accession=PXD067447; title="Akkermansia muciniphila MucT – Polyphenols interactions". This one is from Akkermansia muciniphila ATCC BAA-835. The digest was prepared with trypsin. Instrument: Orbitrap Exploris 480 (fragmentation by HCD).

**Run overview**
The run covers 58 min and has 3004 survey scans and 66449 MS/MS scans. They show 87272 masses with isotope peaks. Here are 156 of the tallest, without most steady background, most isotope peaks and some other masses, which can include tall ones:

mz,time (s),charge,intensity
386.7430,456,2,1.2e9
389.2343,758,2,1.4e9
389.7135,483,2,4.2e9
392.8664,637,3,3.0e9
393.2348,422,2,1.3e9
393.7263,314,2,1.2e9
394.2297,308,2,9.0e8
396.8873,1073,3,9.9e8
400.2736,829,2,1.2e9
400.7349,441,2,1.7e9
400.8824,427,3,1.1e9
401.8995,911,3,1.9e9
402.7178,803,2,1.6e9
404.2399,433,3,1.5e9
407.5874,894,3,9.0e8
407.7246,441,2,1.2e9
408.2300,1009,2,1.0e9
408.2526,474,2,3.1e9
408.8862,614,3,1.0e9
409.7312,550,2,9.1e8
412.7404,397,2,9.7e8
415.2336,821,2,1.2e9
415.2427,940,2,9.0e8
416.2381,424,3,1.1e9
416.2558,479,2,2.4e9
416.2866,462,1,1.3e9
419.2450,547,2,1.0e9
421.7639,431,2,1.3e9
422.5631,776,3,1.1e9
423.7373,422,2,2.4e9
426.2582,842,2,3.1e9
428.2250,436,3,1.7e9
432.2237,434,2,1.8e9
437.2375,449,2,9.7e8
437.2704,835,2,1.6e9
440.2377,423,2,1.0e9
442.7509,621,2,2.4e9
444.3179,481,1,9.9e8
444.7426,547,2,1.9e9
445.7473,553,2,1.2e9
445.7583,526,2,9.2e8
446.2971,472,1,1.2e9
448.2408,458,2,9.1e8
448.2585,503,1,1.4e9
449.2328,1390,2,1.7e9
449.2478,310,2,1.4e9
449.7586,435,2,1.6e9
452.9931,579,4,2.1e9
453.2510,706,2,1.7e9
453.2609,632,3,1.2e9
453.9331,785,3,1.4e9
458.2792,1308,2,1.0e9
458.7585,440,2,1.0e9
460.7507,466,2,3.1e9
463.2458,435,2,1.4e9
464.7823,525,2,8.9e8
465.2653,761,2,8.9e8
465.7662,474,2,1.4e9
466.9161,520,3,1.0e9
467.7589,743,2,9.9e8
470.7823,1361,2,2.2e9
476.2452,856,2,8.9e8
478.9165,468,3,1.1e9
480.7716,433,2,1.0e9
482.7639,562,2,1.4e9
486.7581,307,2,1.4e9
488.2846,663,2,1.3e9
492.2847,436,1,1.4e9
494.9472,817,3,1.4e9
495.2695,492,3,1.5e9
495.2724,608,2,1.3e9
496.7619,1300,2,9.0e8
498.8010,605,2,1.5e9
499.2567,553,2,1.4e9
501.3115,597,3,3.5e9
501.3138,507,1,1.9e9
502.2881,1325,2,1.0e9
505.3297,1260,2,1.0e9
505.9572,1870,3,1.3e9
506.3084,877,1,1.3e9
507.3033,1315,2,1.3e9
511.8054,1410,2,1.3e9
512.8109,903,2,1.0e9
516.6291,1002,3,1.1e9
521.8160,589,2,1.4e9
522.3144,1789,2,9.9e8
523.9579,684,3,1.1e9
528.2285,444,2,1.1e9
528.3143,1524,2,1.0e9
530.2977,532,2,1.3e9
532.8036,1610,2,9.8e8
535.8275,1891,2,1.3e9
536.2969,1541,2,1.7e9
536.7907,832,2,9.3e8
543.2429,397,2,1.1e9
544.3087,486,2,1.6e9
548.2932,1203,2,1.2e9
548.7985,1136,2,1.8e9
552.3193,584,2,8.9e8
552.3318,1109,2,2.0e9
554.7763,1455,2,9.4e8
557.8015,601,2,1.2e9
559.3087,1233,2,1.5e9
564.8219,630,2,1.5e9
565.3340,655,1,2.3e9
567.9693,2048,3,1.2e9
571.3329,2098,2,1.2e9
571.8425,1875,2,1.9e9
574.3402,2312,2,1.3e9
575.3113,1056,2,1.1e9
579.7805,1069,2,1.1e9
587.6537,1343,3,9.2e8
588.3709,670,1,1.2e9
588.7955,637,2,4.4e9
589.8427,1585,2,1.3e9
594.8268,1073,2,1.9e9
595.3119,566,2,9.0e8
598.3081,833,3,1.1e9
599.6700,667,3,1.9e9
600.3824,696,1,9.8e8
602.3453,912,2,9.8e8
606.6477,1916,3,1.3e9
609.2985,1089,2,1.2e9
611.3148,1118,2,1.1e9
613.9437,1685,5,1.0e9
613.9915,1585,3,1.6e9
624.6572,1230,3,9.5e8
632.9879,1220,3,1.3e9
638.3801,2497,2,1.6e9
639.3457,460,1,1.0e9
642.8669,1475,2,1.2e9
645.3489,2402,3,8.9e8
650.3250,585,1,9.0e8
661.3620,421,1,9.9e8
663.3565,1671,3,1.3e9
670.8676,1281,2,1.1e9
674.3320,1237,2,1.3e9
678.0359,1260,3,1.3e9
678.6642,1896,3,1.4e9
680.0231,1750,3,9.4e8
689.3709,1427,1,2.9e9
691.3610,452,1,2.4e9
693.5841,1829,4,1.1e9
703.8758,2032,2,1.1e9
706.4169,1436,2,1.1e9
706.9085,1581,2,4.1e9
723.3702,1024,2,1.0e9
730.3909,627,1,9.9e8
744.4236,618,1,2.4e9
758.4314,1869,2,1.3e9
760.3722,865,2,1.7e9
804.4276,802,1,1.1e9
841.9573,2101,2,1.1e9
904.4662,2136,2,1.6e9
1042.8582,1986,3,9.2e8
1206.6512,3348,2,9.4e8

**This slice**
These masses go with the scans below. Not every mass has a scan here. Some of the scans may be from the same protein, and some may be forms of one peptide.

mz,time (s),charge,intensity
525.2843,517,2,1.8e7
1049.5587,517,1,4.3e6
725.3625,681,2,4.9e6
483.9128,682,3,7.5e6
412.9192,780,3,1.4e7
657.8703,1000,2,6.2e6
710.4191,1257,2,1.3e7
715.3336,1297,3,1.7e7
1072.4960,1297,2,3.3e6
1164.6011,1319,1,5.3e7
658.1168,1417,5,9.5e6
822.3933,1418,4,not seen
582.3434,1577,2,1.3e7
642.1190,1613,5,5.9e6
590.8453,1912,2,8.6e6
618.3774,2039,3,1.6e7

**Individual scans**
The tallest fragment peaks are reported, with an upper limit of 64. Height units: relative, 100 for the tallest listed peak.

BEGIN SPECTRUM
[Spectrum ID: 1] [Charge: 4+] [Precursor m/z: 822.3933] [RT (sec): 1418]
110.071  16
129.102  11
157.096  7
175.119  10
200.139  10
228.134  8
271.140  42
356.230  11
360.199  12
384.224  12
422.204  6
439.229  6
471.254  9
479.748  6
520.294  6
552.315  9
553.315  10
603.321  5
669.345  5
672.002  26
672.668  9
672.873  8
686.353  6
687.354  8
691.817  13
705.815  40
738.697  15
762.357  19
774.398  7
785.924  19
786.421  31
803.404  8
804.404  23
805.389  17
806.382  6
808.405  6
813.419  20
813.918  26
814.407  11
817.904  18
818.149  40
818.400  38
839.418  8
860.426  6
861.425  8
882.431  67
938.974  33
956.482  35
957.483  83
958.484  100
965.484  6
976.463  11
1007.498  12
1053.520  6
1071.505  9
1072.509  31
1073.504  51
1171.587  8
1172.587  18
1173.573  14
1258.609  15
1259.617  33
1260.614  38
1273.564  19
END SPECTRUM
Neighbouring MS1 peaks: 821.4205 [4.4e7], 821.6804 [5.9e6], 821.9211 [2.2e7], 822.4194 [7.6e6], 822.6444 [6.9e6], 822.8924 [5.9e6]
Fragment assignments:
175.119,y1 +R
360.199,y3 +AN
603.321,y5 +KD
803.404,y7 +AE
774.398,y14 2+
882.431,y16 2+ +SE
938.974,y17 2+ +I
1007.498,y18 2+ +H
672.002,y18 3+
738.697,y20 3+ +AE
1273.564,b13
705.815,b14 2+ +H
762.357,b15 2+ +I
976.463,b28 3+
110.071,immonium H
ID: GAGSTGRLEEDAEHISETERISASAEKDANR
Confidence: 90%
Alternatives: none
Source protein: Ribonuclease R (rnr, B2UQL2)
Apparently also in the isolation window: GVNISVDPGPADSVSAR/2 at m/z 820.91, with b2 157.096, b3 271.140, b4 384.224, b5 471.254, y10 956.482, y11 1071.505

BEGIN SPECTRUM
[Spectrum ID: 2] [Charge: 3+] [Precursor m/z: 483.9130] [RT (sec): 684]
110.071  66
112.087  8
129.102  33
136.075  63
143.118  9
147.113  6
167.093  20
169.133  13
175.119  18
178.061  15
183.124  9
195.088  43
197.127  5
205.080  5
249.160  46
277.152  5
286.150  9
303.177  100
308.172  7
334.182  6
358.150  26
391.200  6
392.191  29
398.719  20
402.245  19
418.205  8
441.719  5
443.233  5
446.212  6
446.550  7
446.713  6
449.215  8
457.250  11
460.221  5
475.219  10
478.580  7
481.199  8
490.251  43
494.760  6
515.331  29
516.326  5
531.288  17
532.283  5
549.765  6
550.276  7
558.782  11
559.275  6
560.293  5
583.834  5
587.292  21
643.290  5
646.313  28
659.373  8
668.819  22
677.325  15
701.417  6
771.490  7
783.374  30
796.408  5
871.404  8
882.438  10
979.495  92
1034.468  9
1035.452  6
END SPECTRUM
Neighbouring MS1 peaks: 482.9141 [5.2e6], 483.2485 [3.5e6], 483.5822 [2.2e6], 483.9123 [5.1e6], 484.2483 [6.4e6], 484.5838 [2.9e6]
Fragment assignments:
175.119,y1 +R
303.177,y2 +Q
418.205,y3 +D
531.288,y4 +I
646.313,y5 +D
783.374,y6 +H
392.191,y6 2+
882.438,y7 +V
441.719,y7 2+
979.495,y8 +P
490.251,y8 2+
558.782,y9 2+ +H
587.292,y10 2+ +G
668.819,y11 2+ +Y
277.152,b2 +LY
460.221,b8 2+
286.150,y2-NH3
550.276,b5-H2O
249.160,a2
167.093,internal-GH-CO
169.133,internal-PV-CO
195.088,internal-GH
197.127,internal-PV
358.150,internal-YGH
449.215,internal-PVHD
677.325,internal-PVHDID
110.071,immonium H
112.087,immonium R-NH3
136.075,immonium Y
ID: LYGHPVHDIDQR
Confidence: 99%
Alternatives: none
Source protein: Ribonuclease R (rnr, B2UQL2)

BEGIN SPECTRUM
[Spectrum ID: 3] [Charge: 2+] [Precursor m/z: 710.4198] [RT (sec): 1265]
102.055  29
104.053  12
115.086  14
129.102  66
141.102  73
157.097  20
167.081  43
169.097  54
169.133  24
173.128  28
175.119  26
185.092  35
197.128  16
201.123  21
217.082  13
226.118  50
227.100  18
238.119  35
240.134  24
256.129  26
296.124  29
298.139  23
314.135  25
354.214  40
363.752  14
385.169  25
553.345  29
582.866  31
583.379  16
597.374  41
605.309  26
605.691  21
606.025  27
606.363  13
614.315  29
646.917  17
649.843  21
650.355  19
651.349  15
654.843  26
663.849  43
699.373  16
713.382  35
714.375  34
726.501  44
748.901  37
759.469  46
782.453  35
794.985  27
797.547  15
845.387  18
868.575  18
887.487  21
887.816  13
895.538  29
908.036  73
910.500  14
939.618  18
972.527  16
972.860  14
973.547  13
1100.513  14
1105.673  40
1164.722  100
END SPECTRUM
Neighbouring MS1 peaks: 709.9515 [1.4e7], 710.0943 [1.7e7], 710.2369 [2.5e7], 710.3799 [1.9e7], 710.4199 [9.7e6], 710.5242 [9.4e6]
Fragment assignments:
597.374,y6
782.453,y8 +AN
895.538,y9 +L
1105.673,y11 +PL
553.345,y11 2+
201.123,b2 +SL
129.102,y1-H2O
298.139,b3-NH3
173.128,a2
ID: SLNPLLANPPKGAK
Confidence: 90%
Alternatives: none
Source protein: Ribonuclease R (rnr, B2UQL2)

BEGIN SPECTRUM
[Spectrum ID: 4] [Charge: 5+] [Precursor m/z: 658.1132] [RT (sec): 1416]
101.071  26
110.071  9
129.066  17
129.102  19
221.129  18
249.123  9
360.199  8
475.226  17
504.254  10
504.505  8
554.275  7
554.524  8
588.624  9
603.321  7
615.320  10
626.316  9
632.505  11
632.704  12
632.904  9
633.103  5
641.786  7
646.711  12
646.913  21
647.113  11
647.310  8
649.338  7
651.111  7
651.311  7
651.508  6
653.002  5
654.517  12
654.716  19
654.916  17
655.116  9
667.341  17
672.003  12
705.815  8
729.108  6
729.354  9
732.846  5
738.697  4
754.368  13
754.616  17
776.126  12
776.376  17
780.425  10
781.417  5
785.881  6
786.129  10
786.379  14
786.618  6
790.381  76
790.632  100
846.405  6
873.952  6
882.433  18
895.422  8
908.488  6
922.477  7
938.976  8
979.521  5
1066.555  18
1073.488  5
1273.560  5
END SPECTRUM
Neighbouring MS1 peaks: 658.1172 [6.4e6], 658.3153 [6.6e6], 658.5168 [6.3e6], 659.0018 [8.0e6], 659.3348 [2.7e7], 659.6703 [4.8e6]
Same neutral mass as scan 1, at another charge and at about the same time. Shared peaks include that scan's b13, b14 2+, y3, y5, y16 2+, y17 2+, y18 3+ and y20 3+.
Fragment assignments:
360.199,y3 +ANR
475.226,y4 +D
603.321,y5 +K
882.433,y16 2+
588.624,y16 3+
938.976,y17 2+ +I
626.316,y17 3+
672.003,y18 3+ +H
738.697,y20 3+ +AE
632.505,y29 5+
646.711,y30 5+ +A
129.066,b2 +GA
1073.488,b11
1273.560,b13 +AE
705.815,b14 2+ +H
895.422,b26 3+
786.379,y7-NH3
101.071,a2
654.517,p-H2O 5+
654.716,p-NH3 5+
110.071,immonium H
632.704,y29 5+ 13C
632.904,y29 5+ 13C2
633.103,y29 5+ 13C3
646.913,y30 5+ 13C
647.113,y30 5+ 13C2
647.310,y30 5+ 13C3
654.916,p-NH3 5+ 13C
655.116,p-NH3 5+ 13C2
ID: GAGSTGRLEEDAEHISETERISASAEKDANR
Confidence: 90%
Alternatives: none
Source protein: Ribonuclease R (rnr, B2UQL2)
Apparently also in the isolation window: TFSAQLGAGYATK/2 at m/z 657.84, with b2 249.123, y7 667.341, y8 780.425, y9 908.488, y10 979.521, y11 1066.555

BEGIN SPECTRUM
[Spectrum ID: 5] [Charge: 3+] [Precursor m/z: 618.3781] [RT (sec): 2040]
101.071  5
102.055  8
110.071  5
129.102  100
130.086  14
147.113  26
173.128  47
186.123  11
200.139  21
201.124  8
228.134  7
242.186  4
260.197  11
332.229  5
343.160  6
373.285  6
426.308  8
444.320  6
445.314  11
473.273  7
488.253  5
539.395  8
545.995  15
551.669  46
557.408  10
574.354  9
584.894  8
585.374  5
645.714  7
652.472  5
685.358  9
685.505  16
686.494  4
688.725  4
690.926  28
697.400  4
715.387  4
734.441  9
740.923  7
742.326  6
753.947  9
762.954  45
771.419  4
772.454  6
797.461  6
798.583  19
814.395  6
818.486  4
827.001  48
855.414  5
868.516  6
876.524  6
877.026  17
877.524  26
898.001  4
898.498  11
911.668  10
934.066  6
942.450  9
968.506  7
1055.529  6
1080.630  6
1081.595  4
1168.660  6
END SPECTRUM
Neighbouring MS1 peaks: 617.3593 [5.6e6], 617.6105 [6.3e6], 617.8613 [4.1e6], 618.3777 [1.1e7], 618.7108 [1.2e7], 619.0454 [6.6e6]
Fragment assignments:
147.113,y1 +K
260.197,y2 +L
373.285,y3 +L
444.320,y4 +A
557.408,y5 +L
685.505,y6 +K
798.583,y7 +L
911.668,y8 +L
584.894,y10 2+ +EQ
690.926,y12 2+ +PD
734.441,y13 2+ +S
762.954,y14 2+ +G
827.001,y15 2+ +K
551.669,y15 3+
201.124,b2 +SI
473.273,b5 +KGS
685.358,b7 +PD
814.395,b8 +E
942.450,b9 +Q
1055.529,b10 +L
740.923,b14 2+
797.461,b15 2+ +L
129.102,y1-H2O
130.086,y1-NH3
242.186,y2-H2O
426.308,y4-H2O
753.947,y14-H2O 2+
818.486,y15-NH3 2+
228.134,b5-H2O 2+
173.128,a2
186.123,internal-KG
101.071,immonium Q
102.055,immonium E
ID: SIKGSPDEQLLKLALLK
Confidence: 99%
Alternatives: none
Source protein: Ribonuclease R (rnr, B2UQL2)
Apparently also in the isolation window: NIDMKIPLVVRLEGTNVEIGKK/4 at m/z 617.36, with y3 332.229, b3 343.160, y4 445.314, y5 574.354

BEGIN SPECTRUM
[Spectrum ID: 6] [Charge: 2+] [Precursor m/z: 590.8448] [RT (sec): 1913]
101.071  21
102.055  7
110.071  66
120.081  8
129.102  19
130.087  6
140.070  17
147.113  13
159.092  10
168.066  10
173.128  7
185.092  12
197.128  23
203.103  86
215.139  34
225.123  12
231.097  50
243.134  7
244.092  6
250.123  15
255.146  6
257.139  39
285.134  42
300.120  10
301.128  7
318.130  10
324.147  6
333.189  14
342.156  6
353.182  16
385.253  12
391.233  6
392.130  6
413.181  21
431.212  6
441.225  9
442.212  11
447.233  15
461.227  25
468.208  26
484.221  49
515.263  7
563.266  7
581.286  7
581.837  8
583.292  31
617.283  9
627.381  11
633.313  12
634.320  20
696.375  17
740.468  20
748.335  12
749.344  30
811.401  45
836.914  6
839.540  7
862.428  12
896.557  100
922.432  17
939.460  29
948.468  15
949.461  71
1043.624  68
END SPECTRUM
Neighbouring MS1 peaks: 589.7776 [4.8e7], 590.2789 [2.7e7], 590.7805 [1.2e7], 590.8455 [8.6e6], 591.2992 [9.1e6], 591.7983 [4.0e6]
Fragment assignments:
385.253,y3 +IPR
627.381,y5 +LE
740.468,y6 +L
839.540,y7 +V
896.557,y8 +G
1043.624,y9 +F
285.134,b2 +HF
342.156,b3 +G
441.225,b4 +V
255.146,y2-NH3
324.147,b3-H2O
257.139,a2
581.837,p-H2O 2+
102.055,immonium E
110.071,immonium H
120.081,immonium F
ID: HFGVLLEIPR
Confidence: 99%
Alternatives: none
Source protein: Ribonuclease R (rnr, B2UQL2)
Apparently also in the isolation window: ELQDLVAYCK/2 at m/z 591.30, with y1 147.113, b2 243.134, y2 250.123, y4 484.221, y5 583.292, y6 696.375, y7 811.401, y8 939.460

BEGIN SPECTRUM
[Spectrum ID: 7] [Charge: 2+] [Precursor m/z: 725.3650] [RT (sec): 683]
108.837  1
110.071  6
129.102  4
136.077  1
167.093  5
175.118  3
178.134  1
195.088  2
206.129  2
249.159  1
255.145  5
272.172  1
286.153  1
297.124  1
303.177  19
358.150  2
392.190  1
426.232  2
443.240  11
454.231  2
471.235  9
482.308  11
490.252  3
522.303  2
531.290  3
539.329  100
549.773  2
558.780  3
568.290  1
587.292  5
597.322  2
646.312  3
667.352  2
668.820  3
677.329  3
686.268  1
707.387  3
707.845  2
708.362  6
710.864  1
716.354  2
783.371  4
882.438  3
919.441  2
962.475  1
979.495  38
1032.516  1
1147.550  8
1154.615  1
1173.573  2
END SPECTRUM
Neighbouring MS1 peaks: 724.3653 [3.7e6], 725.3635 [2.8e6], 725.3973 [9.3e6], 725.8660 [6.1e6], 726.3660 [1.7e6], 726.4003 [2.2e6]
The same neutral mass as scan 2, at another charge and at about the same time. Recurring here: that scan's y6, y6 2+, y7, y8, y8 2+, y9 2+, y10 2+ and y11 2+.
Fragment assignments:
175.118,y1 +R
303.177,y2 +Q
531.290,y4 +ID
646.312,y5 +D
783.371,y6 +H
392.190,y6 2+
882.438,y7 +V
979.495,y8 +P
490.252,y8 2+
558.780,y9 2+ +H
1173.573,y10 +G
587.292,y10 2+
668.820,y11 2+ +Y
471.235,b4
568.290,b5 +P
667.352,b6 +V
919.441,b8 +HD
1032.516,b9 +I
1147.550,b10 +D
286.153,y2-NH3
962.475,y8-NH3
549.773,y9-H2O 2+
249.159,a2
443.240,a4
716.354,p-H2O 2+
167.093,internal-GH-CO
195.088,internal-GH
358.150,internal-YGH
110.071,immonium H
136.077,immonium Y
ID: LYGHPVHDIDQR
Confidence: 99%
Alternatives: none
Source protein: Ribonuclease R (rnr, B2UQL2)

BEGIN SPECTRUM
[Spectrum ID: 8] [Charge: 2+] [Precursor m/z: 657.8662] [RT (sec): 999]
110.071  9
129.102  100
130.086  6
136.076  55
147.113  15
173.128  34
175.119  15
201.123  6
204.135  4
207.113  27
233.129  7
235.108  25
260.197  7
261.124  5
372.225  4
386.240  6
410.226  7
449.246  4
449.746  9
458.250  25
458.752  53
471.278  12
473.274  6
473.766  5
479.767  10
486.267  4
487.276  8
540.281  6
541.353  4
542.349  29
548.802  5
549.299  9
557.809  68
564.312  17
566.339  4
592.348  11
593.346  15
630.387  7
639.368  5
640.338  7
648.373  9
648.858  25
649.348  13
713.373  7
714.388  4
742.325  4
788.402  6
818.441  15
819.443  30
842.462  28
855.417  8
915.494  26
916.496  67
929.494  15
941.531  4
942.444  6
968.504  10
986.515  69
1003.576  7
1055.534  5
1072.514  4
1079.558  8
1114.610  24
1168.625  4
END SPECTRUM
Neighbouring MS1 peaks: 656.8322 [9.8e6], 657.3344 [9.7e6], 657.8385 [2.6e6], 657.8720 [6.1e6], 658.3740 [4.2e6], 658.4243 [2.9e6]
Against scan 5, this peptide measures about 538.39 Da lighter. Recurring here: that scan's b2, b5, b9, b10, y1 and y2. Moved by the same mass, divided by the ion's charge: that scan's y15 2+ to 557.809 (y10 2+ here).
Fragment assignments:
147.113,y1 +K
260.197,y2 +L
630.387,y5 +EQL
842.462,y7 +PD
929.494,y8 +S
986.515,y9 +G
1114.610,y10 +K
557.809,y10 2+
201.123,b2 +SI
386.240,b4 +KG
473.274,b5 +S
942.444,b9
1055.534,b10 +L
1168.625,b11 +L
129.102,y1-H2O
130.086,y1-NH3
968.504,y9-H2O
548.802,y10-H2O 2+
549.299,y10-NH3 2+
173.128,a2
648.858,p-H2O 2+
649.348,p-NH3 2+
ID: SIKGSPDEQLLK
Confidence: 99%
Alternatives: none
Source protein: Ribonuclease R (rnr, B2UQL2)

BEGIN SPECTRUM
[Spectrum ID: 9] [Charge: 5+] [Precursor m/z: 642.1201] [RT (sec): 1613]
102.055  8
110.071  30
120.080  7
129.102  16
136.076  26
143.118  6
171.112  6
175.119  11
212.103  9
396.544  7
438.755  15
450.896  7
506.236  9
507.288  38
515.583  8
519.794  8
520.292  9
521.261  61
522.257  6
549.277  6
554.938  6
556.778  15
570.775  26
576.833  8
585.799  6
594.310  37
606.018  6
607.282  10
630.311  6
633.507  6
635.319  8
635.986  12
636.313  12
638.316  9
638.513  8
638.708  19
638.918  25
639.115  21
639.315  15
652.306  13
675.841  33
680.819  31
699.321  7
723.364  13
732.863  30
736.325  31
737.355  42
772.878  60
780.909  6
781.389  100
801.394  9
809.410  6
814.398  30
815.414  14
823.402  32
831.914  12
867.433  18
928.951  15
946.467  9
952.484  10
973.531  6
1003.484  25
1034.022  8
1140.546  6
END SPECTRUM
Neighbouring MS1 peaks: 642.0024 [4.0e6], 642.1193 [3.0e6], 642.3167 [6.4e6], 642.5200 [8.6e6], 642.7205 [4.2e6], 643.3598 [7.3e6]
Fragment assignments:
175.119,y1 +R
438.755,y7 2+
507.288,y8 2+ +H
594.310,y9 2+ +C[Propionamide]
396.544,y9 3+
675.841,y10 2+ +Y
450.896,y10 3+
732.863,y11 2+ +N
781.389,y12 2+ +P
521.261,y12 3+
831.914,y13 2+ +T
554.938,y13 3+
867.433,y14 2+ +A
952.484,y16 2+ +GL
635.319,y16 3+
1034.022,y17 2+ +Y
506.236,b4
607.282,b5 +T
736.325,b6 +E
946.467,b8 +PL
1003.484,b9 +G
1140.546,b10 +H
570.775,b10 2+
652.306,b11 2+ +Y
680.819,b12 2+ +G
737.355,b13 2+ +L
772.878,b14 2+ +A
515.583,b14 3+
823.402,b15 2+ +T
549.277,b15 3+
928.951,b17 2+ +PN
585.799,y9-NH3 2+
814.398,b15-H2O 2+
638.513,p-H2O 5+
638.708,p-NH3 5+
143.118,internal-LG-CO
171.112,internal-LG
212.103,internal-PN
102.055,immonium E
110.071,immonium H
120.080,immonium F
136.076,immonium Y
ID: ARYDTEPLGHYGLATPNYC[Propionamide]HFTSPIRR
Confidence: 90%
Alternatives: none
Source protein: Ribonuclease R (rnr, B2UQL2)

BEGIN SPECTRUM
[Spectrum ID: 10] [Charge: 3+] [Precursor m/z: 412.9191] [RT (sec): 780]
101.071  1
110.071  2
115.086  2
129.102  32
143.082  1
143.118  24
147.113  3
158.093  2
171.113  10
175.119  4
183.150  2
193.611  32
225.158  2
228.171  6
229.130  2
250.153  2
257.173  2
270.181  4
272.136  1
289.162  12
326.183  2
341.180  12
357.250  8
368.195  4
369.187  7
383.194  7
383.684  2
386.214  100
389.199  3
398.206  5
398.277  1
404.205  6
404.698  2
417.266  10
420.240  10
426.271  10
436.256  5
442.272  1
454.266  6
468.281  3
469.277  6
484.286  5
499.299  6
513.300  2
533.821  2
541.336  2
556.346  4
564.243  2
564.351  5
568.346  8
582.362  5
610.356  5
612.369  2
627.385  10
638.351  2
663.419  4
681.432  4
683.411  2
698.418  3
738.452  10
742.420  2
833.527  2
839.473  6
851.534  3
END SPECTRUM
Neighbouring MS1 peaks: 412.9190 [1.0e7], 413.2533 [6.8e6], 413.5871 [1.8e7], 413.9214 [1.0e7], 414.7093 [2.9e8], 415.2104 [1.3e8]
Fragment assignments:
175.119,y1 +R
289.162,y3 +GG
386.214,y4 +P
193.611,y4 2+
499.299,y5 +L
250.153,y5 2+
742.420,y7 +DK
839.473,y8 +P
420.240,y8 2+
484.286,y9 2+ +K
533.821,y10 2+ +V
171.113,b2 +GL
270.181,b3 +V
398.277,b4 +K
610.356,b6 +PD
738.452,b7 +K
851.534,b8 +L
426.271,b8 2+
158.093,y1-NH3
272.136,y3-NH3
369.187,y4-NH3
833.527,b8-H2O
417.266,b8-H2O 2+
143.118,a2
582.362,a6
228.171,internal-VK
341.180,internal-KPD
454.266,internal-PDKL
469.277,internal-KPDK
ID: GLVKPDKLPGGR
Confidence: 99%
Alternatives: none
Source protein: Ribonuclease R (rnr, B2UQL2)
Apparently also in the isolation window: LKEAVAAAQPLK/3 at m/z 413.59, with y1 147.113, y3 357.250, b5 541.336, y5 556.346, b6 612.369, y6 627.385, b7 683.411, y7 698.418

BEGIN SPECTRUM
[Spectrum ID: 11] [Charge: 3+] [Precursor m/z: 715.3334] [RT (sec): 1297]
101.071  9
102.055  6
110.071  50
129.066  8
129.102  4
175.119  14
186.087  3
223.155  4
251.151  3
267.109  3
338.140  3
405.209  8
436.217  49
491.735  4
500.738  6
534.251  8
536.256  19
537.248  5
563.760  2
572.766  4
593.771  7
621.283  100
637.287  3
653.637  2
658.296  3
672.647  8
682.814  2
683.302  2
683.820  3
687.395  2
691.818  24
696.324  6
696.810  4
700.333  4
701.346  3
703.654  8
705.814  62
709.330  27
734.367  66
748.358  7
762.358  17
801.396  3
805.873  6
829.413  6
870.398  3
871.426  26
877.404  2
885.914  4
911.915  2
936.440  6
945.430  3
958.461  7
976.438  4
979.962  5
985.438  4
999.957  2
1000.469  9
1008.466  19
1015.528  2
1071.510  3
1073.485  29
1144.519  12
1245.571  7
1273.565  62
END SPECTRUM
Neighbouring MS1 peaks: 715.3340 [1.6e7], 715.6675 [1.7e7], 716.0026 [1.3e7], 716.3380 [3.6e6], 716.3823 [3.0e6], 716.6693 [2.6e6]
Compared with scan 4, this peptide measures about 1142.55 Da lighter. Recurring here: scan 4's b2, b11, b13 and b14 2+.
Fragment assignments:
175.119,y1 +R
405.209,y3 +TE
534.251,y4 +E
621.283,y5 +S
734.367,y6 +I
871.426,y7 +H
436.217,y7 2+
1000.469,y8 +E
500.738,y8 2+
1071.510,y9 +A
536.256,y9 2+
593.771,y10 2+ +D
658.296,y11 2+ +E
885.914,y15 2+
936.440,y16 2+ +T
979.962,y17 2+ +S
653.637,y17 3+
1008.466,y18 2+ +G
672.647,y18 3+
696.324,y19 3+ +A
129.066,b2 +GA
186.087,b3 +G
829.413,b9
958.461,b10 +E
1073.485,b11 +D
537.248,b11 2+
1144.519,b12 +A
572.766,b12 2+
1273.565,b13 +E
637.287,b13 2+
705.814,b14 2+ +H
762.358,b15 2+ +I
805.873,b16 2+ +S
870.398,b17 2+ +E
985.438,b19 2+ +TE
491.735,y8-H2O 2+
877.404,y15-NH3 2+
999.957,y18-NH3 2+
563.760,b12-H2O 2+
696.810,b14-H2O 2+
911.915,b18-H2O 2+
976.438,b19-H2O 2+
101.071,a2
1245.571,a13
709.330,p-H2O 3+
223.155,internal-HI-CO
251.151,internal-HI
267.109,internal-EH
102.055,immonium E
110.071,immonium H
ID: GAGSTGRLEEDAEHISETER
Confidence: 99%
Alternatives: none
Source protein: Ribonuclease R (rnr, B2UQL2)

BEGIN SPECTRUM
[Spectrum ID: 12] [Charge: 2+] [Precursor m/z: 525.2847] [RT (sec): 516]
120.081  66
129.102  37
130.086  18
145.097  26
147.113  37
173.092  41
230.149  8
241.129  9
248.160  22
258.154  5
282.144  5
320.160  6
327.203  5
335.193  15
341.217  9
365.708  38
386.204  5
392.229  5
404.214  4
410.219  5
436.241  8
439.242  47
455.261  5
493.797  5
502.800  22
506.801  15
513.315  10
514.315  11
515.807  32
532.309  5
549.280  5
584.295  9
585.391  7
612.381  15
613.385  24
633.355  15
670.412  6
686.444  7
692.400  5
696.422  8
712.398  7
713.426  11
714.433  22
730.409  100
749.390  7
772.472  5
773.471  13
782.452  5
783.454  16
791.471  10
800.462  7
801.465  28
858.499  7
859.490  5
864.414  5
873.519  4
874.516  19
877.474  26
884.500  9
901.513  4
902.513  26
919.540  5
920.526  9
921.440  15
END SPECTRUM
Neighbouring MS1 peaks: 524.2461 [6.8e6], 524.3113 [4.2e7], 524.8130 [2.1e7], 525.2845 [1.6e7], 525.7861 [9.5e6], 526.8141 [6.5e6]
Fragment assignments:
147.113,y1 +K
404.214,y3 +QE
532.309,y4 +K
633.355,y5 +T
730.409,y6 +P
365.708,y6 2+
877.474,y7 +F
439.242,y7 2+
173.092,b2 +TA
320.160,b3 +F
129.102,y1-H2O
130.086,y1-NH3
386.204,y3-H2O
712.398,y6-H2O
145.097,a2
230.149,internal-TK
327.203,internal-PTK
455.261,internal-PTKQ
120.081,immonium F
ID: TAFPTKQEK
Confidence: 99%
Alternatives: none
Source protein: Ribonuclease R (rnr, B2UQL2)

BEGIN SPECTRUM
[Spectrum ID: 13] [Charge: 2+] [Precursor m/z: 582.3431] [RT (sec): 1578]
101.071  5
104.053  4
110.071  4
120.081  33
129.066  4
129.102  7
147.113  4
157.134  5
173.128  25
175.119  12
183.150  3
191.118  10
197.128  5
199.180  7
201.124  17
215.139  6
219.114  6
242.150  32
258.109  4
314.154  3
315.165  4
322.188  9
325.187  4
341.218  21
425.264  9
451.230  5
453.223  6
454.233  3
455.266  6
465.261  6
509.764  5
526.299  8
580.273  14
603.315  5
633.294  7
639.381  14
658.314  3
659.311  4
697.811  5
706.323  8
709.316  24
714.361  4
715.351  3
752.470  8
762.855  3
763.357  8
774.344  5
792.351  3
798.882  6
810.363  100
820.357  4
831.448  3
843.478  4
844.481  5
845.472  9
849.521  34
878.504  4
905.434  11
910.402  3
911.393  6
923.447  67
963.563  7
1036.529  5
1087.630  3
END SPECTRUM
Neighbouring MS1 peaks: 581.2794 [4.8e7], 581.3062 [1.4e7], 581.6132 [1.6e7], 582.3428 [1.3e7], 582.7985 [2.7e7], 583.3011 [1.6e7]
Relative to scan 3, this peptide measures about 256.15 Da lighter. Shared peaks include scan 3's b2. Moved by the same mass, divided by the ion's charge: that scan's y6 to 341.218 (y3 here), y8 to 526.299 (y5 here), y9 to 639.381 (y6 here), y11 to 849.521 (y8 here), y11 2+ to 425.264 (y8 2+ here).
Fragment assignments:
147.113,y1 +K
341.218,y3 +PP
455.266,y4 +N
526.299,y5 +A
639.381,y6 +L
752.470,y7 +L
849.521,y8 +P
425.264,y8 2+
963.563,y9 +N
201.124,b2 +SL
315.165,b3 +N
129.102,y1-H2O
173.128,a2
325.187,internal-LNP
ID: SLNPLLANPPK
Confidence: 99%
Alternatives: none
Source protein: Ribonuclease R (rnr, B2UQL2)
Apparently also in the isolation window: GAILTEEEFR/2 at m/z 582.80, with b2 129.066, y1 175.119, b3 242.150, y2 322.188, y3 451.230, y4 580.273, y5 709.316, y6 810.363, y7 923.447, y8 1036.529

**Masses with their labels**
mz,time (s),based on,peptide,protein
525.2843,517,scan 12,TAFPTKQEK,rnr
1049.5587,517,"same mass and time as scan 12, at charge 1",TAFPTKQEK,rnr
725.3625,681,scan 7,LYGHPVHDIDQR,rnr
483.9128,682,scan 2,LYGHPVHDIDQR,rnr
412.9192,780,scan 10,GLVKPDKLPGGR,rnr
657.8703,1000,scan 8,SIKGSPDEQLLK,rnr
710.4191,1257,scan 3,SLNPLLANPPKGAK,rnr
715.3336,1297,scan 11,GAGSTGRLEEDAEHISETER,rnr
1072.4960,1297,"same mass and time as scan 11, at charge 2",GAGSTGRLEEDAEHISETER,rnr
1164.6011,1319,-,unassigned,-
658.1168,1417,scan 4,GAGSTGRLEEDAEHISETERISASAEKDANR,rnr
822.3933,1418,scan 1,GAGSTGRLEEDAEHISETERISASAEKDANR,rnr
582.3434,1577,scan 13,SLNPLLANPPK,rnr
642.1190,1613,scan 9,ARYDTEPLGHYGLATPNYC[Propionamide]HFTSPIRR,rnr
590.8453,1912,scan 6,HFGVLLEIPR,rnr
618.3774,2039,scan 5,SIKGSPDEQLLKLALLK,rnr

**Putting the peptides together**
- Scans 1, 2, 3, 4, 5, 6, 7, 8, 9, 10, 11, 12 and 13: 11 peptides of Ribonuclease R (rnr, B2UQL2). These scans cover residues 511-522, 531-547, 552-578, 587-631, 659-668, 673-684 and 738-746 of its 756 residues.